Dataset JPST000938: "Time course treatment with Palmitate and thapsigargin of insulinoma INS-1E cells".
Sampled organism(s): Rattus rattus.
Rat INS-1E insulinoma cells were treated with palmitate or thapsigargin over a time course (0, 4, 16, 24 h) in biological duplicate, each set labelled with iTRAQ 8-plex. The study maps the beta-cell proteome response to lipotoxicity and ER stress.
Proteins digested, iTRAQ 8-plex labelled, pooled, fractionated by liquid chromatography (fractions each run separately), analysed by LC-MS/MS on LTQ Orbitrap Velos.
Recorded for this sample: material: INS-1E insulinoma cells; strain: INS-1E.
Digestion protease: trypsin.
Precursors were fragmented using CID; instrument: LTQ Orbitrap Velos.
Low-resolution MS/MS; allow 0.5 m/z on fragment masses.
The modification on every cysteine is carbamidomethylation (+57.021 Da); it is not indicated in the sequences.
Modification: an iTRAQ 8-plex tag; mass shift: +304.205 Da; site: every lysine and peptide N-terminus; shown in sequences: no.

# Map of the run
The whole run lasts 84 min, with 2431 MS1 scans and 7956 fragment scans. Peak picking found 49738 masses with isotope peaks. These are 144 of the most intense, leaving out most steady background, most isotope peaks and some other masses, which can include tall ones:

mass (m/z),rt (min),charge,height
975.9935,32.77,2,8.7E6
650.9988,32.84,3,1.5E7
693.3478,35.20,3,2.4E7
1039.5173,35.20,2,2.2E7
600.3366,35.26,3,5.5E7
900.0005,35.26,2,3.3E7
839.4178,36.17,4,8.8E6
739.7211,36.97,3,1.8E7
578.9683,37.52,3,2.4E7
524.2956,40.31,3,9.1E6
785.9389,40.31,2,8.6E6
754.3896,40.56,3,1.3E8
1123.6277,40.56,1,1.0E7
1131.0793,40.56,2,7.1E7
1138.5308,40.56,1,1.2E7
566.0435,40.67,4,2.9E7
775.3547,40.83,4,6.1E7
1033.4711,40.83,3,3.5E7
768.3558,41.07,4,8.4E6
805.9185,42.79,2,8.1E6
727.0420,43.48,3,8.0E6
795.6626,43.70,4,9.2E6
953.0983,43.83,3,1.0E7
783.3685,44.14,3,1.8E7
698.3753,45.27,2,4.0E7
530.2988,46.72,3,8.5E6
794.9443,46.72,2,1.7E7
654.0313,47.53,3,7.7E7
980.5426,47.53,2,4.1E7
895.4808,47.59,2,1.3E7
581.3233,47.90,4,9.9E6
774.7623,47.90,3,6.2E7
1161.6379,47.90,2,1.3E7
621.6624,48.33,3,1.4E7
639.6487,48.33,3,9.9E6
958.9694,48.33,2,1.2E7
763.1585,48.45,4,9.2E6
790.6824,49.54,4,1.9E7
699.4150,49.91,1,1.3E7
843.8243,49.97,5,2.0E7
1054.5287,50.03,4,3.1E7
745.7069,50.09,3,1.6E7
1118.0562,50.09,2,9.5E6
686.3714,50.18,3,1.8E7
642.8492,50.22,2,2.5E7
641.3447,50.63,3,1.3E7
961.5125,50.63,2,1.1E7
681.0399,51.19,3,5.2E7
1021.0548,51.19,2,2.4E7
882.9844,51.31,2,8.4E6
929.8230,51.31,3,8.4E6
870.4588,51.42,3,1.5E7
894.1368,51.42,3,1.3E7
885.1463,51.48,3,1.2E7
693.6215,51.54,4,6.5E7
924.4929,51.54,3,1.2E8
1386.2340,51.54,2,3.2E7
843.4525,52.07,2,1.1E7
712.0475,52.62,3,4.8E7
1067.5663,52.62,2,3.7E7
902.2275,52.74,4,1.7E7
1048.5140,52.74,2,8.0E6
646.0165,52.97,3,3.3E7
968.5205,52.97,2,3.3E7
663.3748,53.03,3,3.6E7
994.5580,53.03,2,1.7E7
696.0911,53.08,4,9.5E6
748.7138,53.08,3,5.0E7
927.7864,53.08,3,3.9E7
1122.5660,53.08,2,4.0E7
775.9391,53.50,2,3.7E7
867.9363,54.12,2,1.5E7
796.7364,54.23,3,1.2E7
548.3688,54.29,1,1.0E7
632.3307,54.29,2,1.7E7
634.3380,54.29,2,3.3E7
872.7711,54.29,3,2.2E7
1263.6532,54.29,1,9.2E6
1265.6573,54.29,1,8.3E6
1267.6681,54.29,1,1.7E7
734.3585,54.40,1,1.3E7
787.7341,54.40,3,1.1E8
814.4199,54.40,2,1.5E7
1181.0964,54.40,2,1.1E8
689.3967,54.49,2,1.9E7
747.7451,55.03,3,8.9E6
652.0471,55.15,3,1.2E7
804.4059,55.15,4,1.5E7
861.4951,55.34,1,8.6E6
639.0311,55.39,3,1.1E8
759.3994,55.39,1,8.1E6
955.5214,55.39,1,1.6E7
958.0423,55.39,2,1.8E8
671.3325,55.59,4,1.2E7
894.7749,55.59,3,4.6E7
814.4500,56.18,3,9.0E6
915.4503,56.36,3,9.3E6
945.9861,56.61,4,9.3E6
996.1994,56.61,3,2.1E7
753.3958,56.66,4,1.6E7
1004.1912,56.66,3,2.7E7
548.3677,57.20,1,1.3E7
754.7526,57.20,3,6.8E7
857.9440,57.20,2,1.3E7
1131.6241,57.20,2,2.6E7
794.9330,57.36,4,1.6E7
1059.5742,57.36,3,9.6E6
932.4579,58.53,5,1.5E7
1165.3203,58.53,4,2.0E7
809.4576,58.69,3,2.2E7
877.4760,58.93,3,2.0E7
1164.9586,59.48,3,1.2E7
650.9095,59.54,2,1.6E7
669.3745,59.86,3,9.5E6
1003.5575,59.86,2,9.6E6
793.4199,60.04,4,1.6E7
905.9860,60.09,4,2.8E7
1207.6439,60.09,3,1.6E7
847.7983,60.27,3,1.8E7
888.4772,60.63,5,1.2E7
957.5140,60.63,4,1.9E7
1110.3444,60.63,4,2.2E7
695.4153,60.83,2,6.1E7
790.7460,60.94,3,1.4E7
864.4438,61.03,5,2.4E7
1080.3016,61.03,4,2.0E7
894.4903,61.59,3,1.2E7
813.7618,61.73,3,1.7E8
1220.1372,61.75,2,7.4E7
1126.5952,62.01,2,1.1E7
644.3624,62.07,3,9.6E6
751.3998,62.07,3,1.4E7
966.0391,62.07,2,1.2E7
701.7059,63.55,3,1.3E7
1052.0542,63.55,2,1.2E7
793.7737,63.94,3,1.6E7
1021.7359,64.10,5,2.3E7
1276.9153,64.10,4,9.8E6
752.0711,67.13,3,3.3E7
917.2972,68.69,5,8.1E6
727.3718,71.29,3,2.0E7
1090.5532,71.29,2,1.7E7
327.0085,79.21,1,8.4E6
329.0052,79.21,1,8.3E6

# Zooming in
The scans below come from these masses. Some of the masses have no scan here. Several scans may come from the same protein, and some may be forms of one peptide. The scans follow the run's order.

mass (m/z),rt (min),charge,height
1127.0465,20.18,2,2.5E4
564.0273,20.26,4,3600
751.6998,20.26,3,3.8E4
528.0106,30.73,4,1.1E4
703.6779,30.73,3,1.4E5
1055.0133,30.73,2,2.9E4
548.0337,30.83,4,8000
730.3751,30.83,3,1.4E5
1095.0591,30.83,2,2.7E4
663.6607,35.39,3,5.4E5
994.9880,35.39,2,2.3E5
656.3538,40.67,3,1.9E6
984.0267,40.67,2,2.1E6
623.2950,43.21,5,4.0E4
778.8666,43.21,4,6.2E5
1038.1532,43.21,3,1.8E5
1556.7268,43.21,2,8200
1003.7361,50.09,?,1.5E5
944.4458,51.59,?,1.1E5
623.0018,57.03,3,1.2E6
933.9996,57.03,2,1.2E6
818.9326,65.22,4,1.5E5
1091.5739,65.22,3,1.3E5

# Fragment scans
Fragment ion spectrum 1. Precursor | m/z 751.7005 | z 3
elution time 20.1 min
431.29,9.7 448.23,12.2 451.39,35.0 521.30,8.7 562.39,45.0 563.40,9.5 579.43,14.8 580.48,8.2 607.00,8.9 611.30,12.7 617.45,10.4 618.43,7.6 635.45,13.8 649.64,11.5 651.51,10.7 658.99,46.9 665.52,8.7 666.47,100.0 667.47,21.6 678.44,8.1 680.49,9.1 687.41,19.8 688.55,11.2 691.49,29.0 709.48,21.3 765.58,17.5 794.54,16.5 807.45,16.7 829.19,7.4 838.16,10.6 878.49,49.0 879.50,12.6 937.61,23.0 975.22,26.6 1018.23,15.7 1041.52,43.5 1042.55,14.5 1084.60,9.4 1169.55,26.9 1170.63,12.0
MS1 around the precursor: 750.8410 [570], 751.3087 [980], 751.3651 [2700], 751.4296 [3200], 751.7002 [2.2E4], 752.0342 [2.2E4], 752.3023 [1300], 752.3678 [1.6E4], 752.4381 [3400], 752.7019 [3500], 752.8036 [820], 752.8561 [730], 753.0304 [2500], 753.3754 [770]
Possible identities:
- SGDNEAYQM(+15.99)GDVSQK | confident
Explained peaks: [(431.29, "b_2-H2O"), (451.39, "y_1"), (521.30, "b_7 2+"), (562.39, "y_2-NH3"), (563.40, "y_2-NH3 isotope"), (579.43, "y_2"), (607.00, "y_8 2+"), (658.99, "b_9 2+"), (666.47, "y_3"), (667.47, "y_3 isotope"), (678.44, "b_4"), (687.41, "b_10 2+"), (765.58, "y_4"), (794.54, "b_12 2+"), (807.45, "b_5"), (829.19, "b_13-H2O 2+"), (838.16, "b_13 2+"), (878.49, "b_6"), (879.50, "b_6 isotope"), (937.61, "y_6"), (1041.52, "b_7"), (1042.55, "b_7 isotope"), (1084.60, "y_7"), (1169.55, "b_8"), (1170.63, "b_8 isotope")]

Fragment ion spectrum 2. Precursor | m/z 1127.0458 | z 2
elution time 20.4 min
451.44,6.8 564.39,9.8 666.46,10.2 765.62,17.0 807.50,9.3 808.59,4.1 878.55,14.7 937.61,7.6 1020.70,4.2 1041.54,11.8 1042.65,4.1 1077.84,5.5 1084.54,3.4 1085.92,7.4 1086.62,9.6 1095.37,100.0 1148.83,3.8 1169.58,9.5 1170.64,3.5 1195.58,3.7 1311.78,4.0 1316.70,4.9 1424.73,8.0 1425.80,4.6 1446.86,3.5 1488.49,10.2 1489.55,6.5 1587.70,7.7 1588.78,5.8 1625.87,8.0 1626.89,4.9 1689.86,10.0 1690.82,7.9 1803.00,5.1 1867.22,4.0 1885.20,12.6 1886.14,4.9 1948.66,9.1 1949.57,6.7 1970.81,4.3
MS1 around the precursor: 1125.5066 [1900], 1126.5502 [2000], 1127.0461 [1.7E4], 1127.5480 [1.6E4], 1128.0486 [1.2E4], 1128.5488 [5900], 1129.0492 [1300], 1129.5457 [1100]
Same neutral mass as scan 1, at another charge and at about the same time. Recurring here: scan 1's b_6, b_7, b_8, y_1, y_3, y_4, y_6 and y_7.
Possible identities:
- SGDNEAYQM(+15.99)GDVSQK | confident
Explained peaks: [(451.44, "y_1"), (564.39, "b_3"), (666.46, "y_3"), (765.62, "y_4"), (807.50, "b_5"), (808.59, "b_5 isotope"), (878.55, "b_6"), (937.61, "y_6"), (1041.54, "b_7"), (1042.65, "b_7 isotope"), (1084.54, "y_7"), (1169.58, "b_8"), (1170.64, "b_8 isotope"), (1195.58, "y_8-NH3"), (1316.70, "b_9"), (1446.86, "y_10"), (1587.70, "b_12"), (1588.78, "b_12 isotope"), (1689.86, "y_12"), (1690.82, "y_12 isotope"), (1803.00, "b_14")]

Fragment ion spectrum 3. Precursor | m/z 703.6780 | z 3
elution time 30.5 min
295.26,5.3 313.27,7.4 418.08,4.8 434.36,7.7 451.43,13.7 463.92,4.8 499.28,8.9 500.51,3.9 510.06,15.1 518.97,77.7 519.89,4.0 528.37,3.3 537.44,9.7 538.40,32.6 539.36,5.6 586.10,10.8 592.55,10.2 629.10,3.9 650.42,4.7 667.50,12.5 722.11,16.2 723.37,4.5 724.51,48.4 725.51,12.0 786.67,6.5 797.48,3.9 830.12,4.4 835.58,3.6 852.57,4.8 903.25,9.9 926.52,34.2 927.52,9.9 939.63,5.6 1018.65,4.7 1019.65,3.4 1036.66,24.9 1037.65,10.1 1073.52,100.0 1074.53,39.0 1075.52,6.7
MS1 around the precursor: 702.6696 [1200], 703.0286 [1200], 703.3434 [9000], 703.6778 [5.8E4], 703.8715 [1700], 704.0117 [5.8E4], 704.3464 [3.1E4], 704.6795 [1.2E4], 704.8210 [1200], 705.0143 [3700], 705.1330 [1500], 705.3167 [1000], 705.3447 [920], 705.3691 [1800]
Possible identities:
- ETDM(+15.99)EFPSQGESK | confident
Explained peaks: [(434.36, "b_1"), (451.43, "y_1"), (510.06, "y_7-H2O 2+"), (518.97, "y_7 2+"), (528.37, "b_6-H2O 2+"), (537.44, "b_6 2+"), (538.40, "y_2"), (539.36, "y_2 isotope"), (586.10, "b_7 2+"), (592.55, "y_8 2+"), (650.42, "b_3"), (667.50, "y_3"), (722.11, "b_10 2+"), (724.51, "y_4"), (725.51, "y_4 isotope"), (786.67, "b_11 2+"), (797.48, "b_4"), (835.58, "y_5-NH3"), (852.57, "y_5"), (926.52, "b_5"), (927.52, "b_5 isotope"), (939.63, "y_6"), (1018.65, "y_7-H2O"), (1036.66, "y_7"), (1037.65, "y_7 isotope"), (1073.52, "b_6"), (1074.53, "b_6 isotope")]

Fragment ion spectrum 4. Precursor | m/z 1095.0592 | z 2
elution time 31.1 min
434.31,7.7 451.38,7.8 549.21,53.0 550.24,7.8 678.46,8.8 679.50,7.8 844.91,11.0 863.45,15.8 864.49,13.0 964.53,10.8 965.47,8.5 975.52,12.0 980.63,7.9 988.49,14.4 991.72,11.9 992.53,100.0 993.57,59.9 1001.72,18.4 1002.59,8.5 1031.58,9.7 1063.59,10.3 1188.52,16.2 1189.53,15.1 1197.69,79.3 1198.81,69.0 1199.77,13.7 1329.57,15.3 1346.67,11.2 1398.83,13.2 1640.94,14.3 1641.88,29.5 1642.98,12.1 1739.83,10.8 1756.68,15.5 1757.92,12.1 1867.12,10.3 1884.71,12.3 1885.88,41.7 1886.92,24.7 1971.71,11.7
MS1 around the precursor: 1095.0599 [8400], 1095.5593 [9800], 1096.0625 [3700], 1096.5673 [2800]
Possible identities:
- EDENAEPVGTTYQK | confident
Explained peaks: [(451.38, "y_1"), (549.21, "b_2"), (550.24, "b_2 isotope"), (678.46, "b_3"), (863.45, "b_5"), (964.53, "a_6"), (975.52, "b_6-NH3"), (992.53, "b_6"), (993.57, "b_6 isotope"), (1001.72, "y_6"), (1002.59, "y_6 isotope"), (1188.52, "b_8"), (1189.53, "b_8 isotope"), (1197.69, "y_8"), (1198.81, "y_8 isotope"), (1329.57, "b_10-NH3"), (1346.67, "b_10"), (1640.94, "y_12")]

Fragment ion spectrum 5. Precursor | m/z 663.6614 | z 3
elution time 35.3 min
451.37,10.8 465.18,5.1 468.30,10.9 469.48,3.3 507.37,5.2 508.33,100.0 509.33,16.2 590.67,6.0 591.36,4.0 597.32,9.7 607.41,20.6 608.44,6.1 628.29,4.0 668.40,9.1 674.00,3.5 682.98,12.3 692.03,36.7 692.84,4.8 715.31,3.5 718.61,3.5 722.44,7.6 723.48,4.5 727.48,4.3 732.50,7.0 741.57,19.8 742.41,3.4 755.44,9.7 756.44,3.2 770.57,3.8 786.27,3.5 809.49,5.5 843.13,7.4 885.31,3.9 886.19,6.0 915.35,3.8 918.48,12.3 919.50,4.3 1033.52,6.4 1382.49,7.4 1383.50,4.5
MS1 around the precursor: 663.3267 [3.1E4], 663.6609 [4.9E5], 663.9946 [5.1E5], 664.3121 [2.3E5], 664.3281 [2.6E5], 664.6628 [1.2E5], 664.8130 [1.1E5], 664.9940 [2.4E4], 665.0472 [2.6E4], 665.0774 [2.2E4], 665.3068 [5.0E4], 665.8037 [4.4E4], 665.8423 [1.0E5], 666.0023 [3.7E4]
Possible identities:
- YEASYDM(+15.99)SDVGK | confident
Explained peaks: [(451.37, "y_1"), (468.30, "b_1"), (469.48, "b_1 isotope"), (508.33, "y_2"), (509.33, "y_2 isotope"), (597.32, "b_2"), (607.41, "y_3"), (608.44, "y_3 isotope"), (668.40, "b_3"), (682.98, "b_9-H2O 2+"), (692.03, "b_9 2+"), (722.44, "y_4"), (723.48, "y_4 isotope"), (732.50, "b_10-H2O 2+"), (741.57, "b_10 2+"), (755.44, "b_4"), (756.44, "b_4 isotope"), (809.49, "y_5"), (918.48, "b_5"), (919.50, "b_5 isotope"), (1033.52, "b_6"), (1382.49, "b_9"), (1383.50, "b_9 isotope")]

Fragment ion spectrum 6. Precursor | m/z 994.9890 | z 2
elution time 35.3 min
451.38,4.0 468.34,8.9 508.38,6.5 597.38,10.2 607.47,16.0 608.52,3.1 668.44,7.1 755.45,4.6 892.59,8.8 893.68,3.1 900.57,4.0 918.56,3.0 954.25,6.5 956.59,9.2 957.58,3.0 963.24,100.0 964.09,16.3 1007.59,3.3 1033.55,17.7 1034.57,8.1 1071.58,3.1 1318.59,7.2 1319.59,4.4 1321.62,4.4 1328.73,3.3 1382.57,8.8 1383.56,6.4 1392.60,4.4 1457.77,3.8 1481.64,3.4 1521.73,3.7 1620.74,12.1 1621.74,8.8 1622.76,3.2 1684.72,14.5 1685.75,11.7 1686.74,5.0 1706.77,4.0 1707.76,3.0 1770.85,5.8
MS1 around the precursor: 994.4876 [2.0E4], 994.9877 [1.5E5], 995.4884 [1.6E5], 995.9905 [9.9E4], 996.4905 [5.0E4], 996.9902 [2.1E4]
Same neutral mass as scan 5, at another charge and at about the same time. Recurring here: scan 5's b_3, b_4, b_5, b_6, b_9, y_1, y_2 and y_3.
Possible identities:
- YEASYDM(+15.99)SDVGK | confident
Explained peaks: [(451.38, "y_1"), (468.34, "b_1"), (508.38, "y_2"), (597.38, "b_2"), (607.47, "y_3"), (608.52, "y_3 isotope"), (668.44, "b_3"), (755.45, "b_4"), (900.57, "b_5-H2O"), (918.56, "b_5"), (956.59, "y_6"), (957.58, "y_6 isotope"), (1033.55, "b_6"), (1034.57, "b_6 isotope"), (1071.58, "y_7"), (1321.62, "y_9"), (1382.57, "b_9"), (1383.56, "b_9 isotope"), (1392.60, "y_10"), (1481.64, "b_10"), (1521.73, "y_11")]

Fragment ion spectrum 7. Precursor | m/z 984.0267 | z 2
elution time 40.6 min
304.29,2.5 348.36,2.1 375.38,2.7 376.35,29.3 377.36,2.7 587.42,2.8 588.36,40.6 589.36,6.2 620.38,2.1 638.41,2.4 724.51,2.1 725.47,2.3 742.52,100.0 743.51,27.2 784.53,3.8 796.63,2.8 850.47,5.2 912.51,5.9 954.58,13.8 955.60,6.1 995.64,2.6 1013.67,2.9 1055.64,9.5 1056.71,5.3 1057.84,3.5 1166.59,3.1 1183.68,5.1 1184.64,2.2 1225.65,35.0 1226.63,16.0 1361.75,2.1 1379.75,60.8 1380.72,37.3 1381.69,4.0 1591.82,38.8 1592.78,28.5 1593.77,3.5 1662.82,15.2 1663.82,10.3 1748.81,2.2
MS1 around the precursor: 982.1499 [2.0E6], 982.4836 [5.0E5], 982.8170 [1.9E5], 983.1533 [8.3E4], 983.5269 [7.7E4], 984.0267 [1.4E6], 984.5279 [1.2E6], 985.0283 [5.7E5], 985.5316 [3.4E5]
Possible identities:
- APDPVQTPDPASAQLR | fairly confident
Explained peaks: [(348.36, "a_1"), (376.35, "b_1"), (377.36, "b_1 isotope"), (588.36, "b_3"), (589.36, "b_3 isotope"), (724.51, "y_7-H2O"), (725.47, "y_7-NH3"), (742.52, "y_7"), (743.51, "y_7 isotope"), (784.53, "b_5"), (796.63, "y_15 2+"), (912.51, "b_6"), (954.58, "y_9"), (955.60, "y_9 isotope"), (995.64, "b_7-H2O"), (1013.67, "b_7"), (1055.64, "y_10"), (1056.71, "y_10 isotope"), (1166.59, "y_11-NH3"), (1183.68, "y_11"), (1184.64, "y_11 isotope"), (1225.65, "b_9"), (1226.63, "b_9 isotope"), (1361.75, "y_13-H2O"), (1379.75, "y_13"), (1380.72, "y_13 isotope"), (1591.82, "y_15"), (1592.78, "y_15 isotope"), (1662.82, "b_14-NH3"), (1663.82, "b_14-NH3 isotope")]

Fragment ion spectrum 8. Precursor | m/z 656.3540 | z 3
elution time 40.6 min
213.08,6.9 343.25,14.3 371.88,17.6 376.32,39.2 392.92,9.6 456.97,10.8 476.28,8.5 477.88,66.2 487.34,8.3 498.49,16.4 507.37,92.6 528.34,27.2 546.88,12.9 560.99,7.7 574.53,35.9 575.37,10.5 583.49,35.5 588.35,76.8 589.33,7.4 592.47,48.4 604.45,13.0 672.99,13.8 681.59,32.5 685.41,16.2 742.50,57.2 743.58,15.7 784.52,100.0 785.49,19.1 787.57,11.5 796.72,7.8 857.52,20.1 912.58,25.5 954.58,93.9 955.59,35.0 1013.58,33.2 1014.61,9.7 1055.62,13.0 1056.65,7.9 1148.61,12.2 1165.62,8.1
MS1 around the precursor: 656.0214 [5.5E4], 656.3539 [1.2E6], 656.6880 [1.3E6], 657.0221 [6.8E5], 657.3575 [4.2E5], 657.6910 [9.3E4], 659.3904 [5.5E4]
Same neutral mass as scan 7, at another charge and at about the same time. Recurring here: scan 7's b_3, b_5, b_6, b_7, y_7, y_9, y_10 and y_15 2+.
Possible identities:
- APDPVQTPDPASAQLR | confident
Explained peaks: [(343.25, "b_4 2+"), (371.88, "y_7 2+"), (376.32, "b_1"), (392.92, "b_5 2+"), (456.97, "b_6 2+"), (477.88, "y_9 2+"), (487.34, "y_4"), (507.37, "b_7 2+"), (528.34, "y_10 2+"), (546.88, "b_8-H2O 2+"), (574.53, "y_5"), (575.37, "y_5 isotope"), (583.49, "y_11-H2O 2+"), (588.35, "b_3"), (589.33, "b_3 isotope"), (592.47, "y_11 2+"), (604.45, "b_9-H2O 2+"), (681.59, "y_13-H2O 2+"), (685.41, "b_4"), (742.50, "y_7"), (743.58, "y_7 isotope"), (784.52, "b_5"), (785.49, "b_5 isotope"), (787.57, "y_15-H2O 2+"), (796.72, "y_15 2+"), (857.52, "y_8"), (912.58, "b_6"), (954.58, "y_9"), (955.59, "y_9 isotope"), (1013.58, "b_7"), (1014.61, "b_7 isotope"), (1055.62, "y_10"), (1056.65, "y_10 isotope"), (1165.62, "y_11-H2O")]

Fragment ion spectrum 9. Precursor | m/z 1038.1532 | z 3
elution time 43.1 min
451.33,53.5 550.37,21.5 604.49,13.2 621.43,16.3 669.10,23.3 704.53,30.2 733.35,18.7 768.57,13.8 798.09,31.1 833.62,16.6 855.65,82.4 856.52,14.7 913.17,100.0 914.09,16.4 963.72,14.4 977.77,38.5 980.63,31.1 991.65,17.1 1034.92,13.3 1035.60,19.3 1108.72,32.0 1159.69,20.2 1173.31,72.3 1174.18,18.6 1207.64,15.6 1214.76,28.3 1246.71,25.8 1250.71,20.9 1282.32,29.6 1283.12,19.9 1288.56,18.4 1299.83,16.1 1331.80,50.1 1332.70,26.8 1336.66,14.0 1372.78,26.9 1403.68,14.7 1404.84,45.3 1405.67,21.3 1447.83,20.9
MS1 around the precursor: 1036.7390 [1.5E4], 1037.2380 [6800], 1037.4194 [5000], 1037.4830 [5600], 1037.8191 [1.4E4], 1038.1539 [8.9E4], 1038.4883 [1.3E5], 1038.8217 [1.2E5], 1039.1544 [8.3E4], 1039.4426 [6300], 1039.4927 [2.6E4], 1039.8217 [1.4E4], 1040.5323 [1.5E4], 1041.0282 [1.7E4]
Possible identities:
- NRPGYVSEEEEDDEDFEM(+15.99)AVK | confident
Explained peaks: [(451.33, "y_1"), (550.37, "y_2"), (604.49, "b_8 2+ or y_3-NH3"), (621.43, "y_3"), (669.10, "b_9 2+"), (733.35, "b_10 2+"), (768.57, "y_4"), (798.09, "b_11 2+"), (855.65, "b_12 2+"), (913.17, "b_13 2+"), (977.77, "b_14 2+"), (991.65, "b_6"), (1034.92, "b_15 2+"), (1108.72, "b_16 2+"), (1159.69, "y_7"), (1173.31, "b_17 2+"), (1207.64, "b_8"), (1246.71, "b_18 2+"), (1282.32, "b_19 2+"), (1288.56, "y_8"), (1331.80, "b_20 2+"), (1336.66, "b_9"), (1403.68, "y_9")]

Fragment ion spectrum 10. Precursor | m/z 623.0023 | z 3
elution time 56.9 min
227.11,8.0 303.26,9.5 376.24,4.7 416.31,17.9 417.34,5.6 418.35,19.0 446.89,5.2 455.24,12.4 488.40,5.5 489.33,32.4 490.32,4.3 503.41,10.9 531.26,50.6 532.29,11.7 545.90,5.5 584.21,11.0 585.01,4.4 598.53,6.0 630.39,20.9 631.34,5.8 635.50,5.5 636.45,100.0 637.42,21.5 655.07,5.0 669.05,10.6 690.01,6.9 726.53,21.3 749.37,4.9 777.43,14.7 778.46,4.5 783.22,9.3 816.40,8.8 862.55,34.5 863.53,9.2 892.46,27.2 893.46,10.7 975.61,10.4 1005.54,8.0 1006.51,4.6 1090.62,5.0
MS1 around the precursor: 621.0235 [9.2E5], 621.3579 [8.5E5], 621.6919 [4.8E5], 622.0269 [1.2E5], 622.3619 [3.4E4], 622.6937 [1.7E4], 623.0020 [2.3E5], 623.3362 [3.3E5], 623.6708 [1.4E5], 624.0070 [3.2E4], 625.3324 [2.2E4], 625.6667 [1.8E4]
Possible identities:
- IAFPELDM(+15.99)VDLQR | confident
Explained peaks: [(303.26, "y_2"), (416.31, "y_3"), (417.34, "y_3 isotope"), (418.35, "b_1"), (446.89, "y_7 2+"), (488.40, "b_6 2+"), (489.33, "b_2"), (490.32, "b_2 isotope"), (503.41, "y_8 2+"), (531.26, "y_4"), (532.29, "y_4 isotope"), (545.90, "b_7 2+"), (630.39, "y_5"), (631.34, "y_5 isotope"), (636.45, "b_3"), (637.42, "b_3 isotope"), (669.05, "b_9 2+"), (690.01, "y_11 2+"), (726.53, "b_10 2+"), (777.43, "y_6"), (778.46, "y_6 isotope"), (783.22, "b_11 2+"), (862.55, "b_5"), (863.53, "b_5 isotope"), (892.46, "y_7"), (893.46, "y_7 isotope"), (975.61, "b_6"), (1005.54, "y_8"), (1006.51, "y_8 isotope"), (1090.62, "b_7")]

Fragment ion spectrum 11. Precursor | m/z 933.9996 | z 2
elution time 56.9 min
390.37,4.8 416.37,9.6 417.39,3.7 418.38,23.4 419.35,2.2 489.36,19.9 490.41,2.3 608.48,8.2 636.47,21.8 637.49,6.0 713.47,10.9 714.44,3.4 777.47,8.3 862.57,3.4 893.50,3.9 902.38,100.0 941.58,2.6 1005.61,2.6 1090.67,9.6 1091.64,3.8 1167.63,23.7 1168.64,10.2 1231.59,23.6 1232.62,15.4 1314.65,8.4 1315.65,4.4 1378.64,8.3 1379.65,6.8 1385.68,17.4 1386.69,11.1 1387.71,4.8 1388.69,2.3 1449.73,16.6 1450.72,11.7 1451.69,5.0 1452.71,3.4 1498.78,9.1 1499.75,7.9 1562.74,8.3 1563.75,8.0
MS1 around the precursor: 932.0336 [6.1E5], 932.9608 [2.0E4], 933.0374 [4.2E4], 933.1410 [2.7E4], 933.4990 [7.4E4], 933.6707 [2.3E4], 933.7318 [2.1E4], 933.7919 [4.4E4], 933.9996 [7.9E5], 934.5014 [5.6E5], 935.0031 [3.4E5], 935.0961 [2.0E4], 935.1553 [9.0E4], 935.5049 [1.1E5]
The same neutral mass as scan 10, at another charge and at about the same time. Shared peaks include scan 10's b_1, b_2, b_3, b_5, b_7, y_3, y_6 and y_8.
Possible identities:
- IAFPELDM(+15.99)VDLQR | confident
Explained peaks: [(390.37, "a_1"), (416.37, "y_3"), (417.39, "y_3 isotope"), (418.38, "b_1"), (419.35, "b_1 isotope"), (489.36, "b_2"), (490.41, "b_2 isotope"), (608.48, "a_3"), (636.47, "b_3"), (637.49, "b_3 isotope"), (777.47, "y_6"), (862.57, "b_5"), (1005.61, "y_8"), (1090.67, "b_7"), (1091.64, "b_7 isotope"), (1231.59, "y_10"), (1232.62, "y_10 isotope"), (1378.64, "y_11"), (1379.65, "y_11 isotope"), (1449.73, "y_12"), (1450.72, "y_12 isotope")]

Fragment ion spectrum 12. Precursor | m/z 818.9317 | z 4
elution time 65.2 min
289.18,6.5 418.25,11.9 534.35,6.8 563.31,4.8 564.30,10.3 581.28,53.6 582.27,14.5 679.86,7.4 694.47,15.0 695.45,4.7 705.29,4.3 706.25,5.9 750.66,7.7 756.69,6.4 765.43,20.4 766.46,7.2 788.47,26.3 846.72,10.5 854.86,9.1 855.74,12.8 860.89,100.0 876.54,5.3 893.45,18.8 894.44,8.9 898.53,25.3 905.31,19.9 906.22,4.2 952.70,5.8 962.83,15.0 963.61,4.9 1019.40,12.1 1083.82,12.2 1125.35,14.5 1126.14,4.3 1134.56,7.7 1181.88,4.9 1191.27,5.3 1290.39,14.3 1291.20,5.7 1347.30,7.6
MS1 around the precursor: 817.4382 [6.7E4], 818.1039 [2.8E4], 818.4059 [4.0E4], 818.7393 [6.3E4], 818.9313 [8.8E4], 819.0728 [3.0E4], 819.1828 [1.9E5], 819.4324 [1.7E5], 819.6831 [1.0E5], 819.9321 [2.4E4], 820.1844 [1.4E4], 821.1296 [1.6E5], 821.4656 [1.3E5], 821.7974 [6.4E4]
Possible identities:
- DIQHAVVNLDNSVVDLETLQALYENR | confident
Explained peaks: [(289.18, "y_2"), (418.25, "y_3"), (534.35, "b_7 2+"), (563.31, "y_4-H2O"), (564.30, "y_4-NH3"), (581.28, "y_4"), (582.27, "y_4 isotope"), (694.47, "y_5"), (695.45, "y_5 isotope"), (765.43, "y_6"), (766.46, "y_6 isotope"), (846.72, "b_13-H2O 2+"), (855.74, "b_13 2+"), (876.54, "y_7-NH3"), (893.45, "y_7"), (894.44, "y_7 isotope"), (905.31, "b_14 2+"), (962.83, "b_15 2+"), (1019.40, "b_16 2+"), (1083.82, "b_17 2+"), (1125.35, "b_18-H2O 2+"), (1290.39, "b_21 2+")]

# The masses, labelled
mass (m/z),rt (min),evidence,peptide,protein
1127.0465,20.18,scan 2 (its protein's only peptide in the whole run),SGDNEAYQM(+15.99)GDVSQK,Ssbp1 (rests on one peptide)
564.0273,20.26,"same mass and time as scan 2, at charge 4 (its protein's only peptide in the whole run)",SGDNEAYQM(+15.99)GDVSQK,Ssbp1 (rests on one peptide)
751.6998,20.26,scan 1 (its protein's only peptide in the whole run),SGDNEAYQM(+15.99)GDVSQK,Ssbp1 (rests on one peptide)
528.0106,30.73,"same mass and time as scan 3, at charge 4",ETDM(+15.99)EFPSQGESK,Ranbp2
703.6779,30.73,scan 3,ETDM(+15.99)EFPSQGESK,Ranbp2
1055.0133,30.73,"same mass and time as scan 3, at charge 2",ETDM(+15.99)EFPSQGESK,Ranbp2
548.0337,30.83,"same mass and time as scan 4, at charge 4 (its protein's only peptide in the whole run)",EDENAEPVGTTYQK,Dbn1 (rests on one peptide)
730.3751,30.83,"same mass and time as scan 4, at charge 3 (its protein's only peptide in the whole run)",EDENAEPVGTTYQK,Dbn1 (rests on one peptide)
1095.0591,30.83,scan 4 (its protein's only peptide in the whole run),EDENAEPVGTTYQK,Dbn1 (rests on one peptide)
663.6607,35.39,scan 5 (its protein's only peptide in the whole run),YEASYDM(+15.99)SDVGK,Pfkp (rests on one peptide)
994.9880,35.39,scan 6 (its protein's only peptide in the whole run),YEASYDM(+15.99)SDVGK,Pfkp (rests on one peptide)
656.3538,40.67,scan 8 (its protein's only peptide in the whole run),APDPVQTPDPASAQLR,Fads1 (rests on one peptide)
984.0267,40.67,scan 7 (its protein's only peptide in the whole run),APDPVQTPDPASAQLR,Fads1 (rests on one peptide)
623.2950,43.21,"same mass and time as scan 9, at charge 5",NRPGYVSEEEEDDEDFEM(+15.99)AVK,Ranbp2
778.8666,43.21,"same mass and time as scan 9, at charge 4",NRPGYVSEEEEDDEDFEM(+15.99)AVK,Ranbp2
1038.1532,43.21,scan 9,NRPGYVSEEEEDDEDFEM(+15.99)AVK,Ranbp2
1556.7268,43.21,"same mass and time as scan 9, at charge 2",NRPGYVSEEEEDDEDFEM(+15.99)AVK,Ranbp2
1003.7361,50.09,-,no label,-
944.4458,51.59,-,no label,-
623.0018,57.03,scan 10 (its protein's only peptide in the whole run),IAFPELDM(+15.99)VDLQR,Hdhd5 (rests on one peptide)
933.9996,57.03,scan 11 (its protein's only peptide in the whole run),IAFPELDM(+15.99)VDLQR,Hdhd5 (rests on one peptide)
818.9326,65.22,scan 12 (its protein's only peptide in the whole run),DIQHAVVNLDNSVVDLETLQALYENR,Fmn2 (rests on one peptide)
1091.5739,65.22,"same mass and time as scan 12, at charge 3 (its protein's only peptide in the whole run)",DIQHAVVNLDNSVVDLETLQALYENR,Fmn2 (rests on one peptide)

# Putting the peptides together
- Scans 3 and 9: 2 peptides of E3 SUMO-protein ligase RanBP2 (Ranbp2, A0A8I5YC36, Rattus norvegicus). These scans cover residues 2560-2580 and 2719-2731 of its 3114 residues.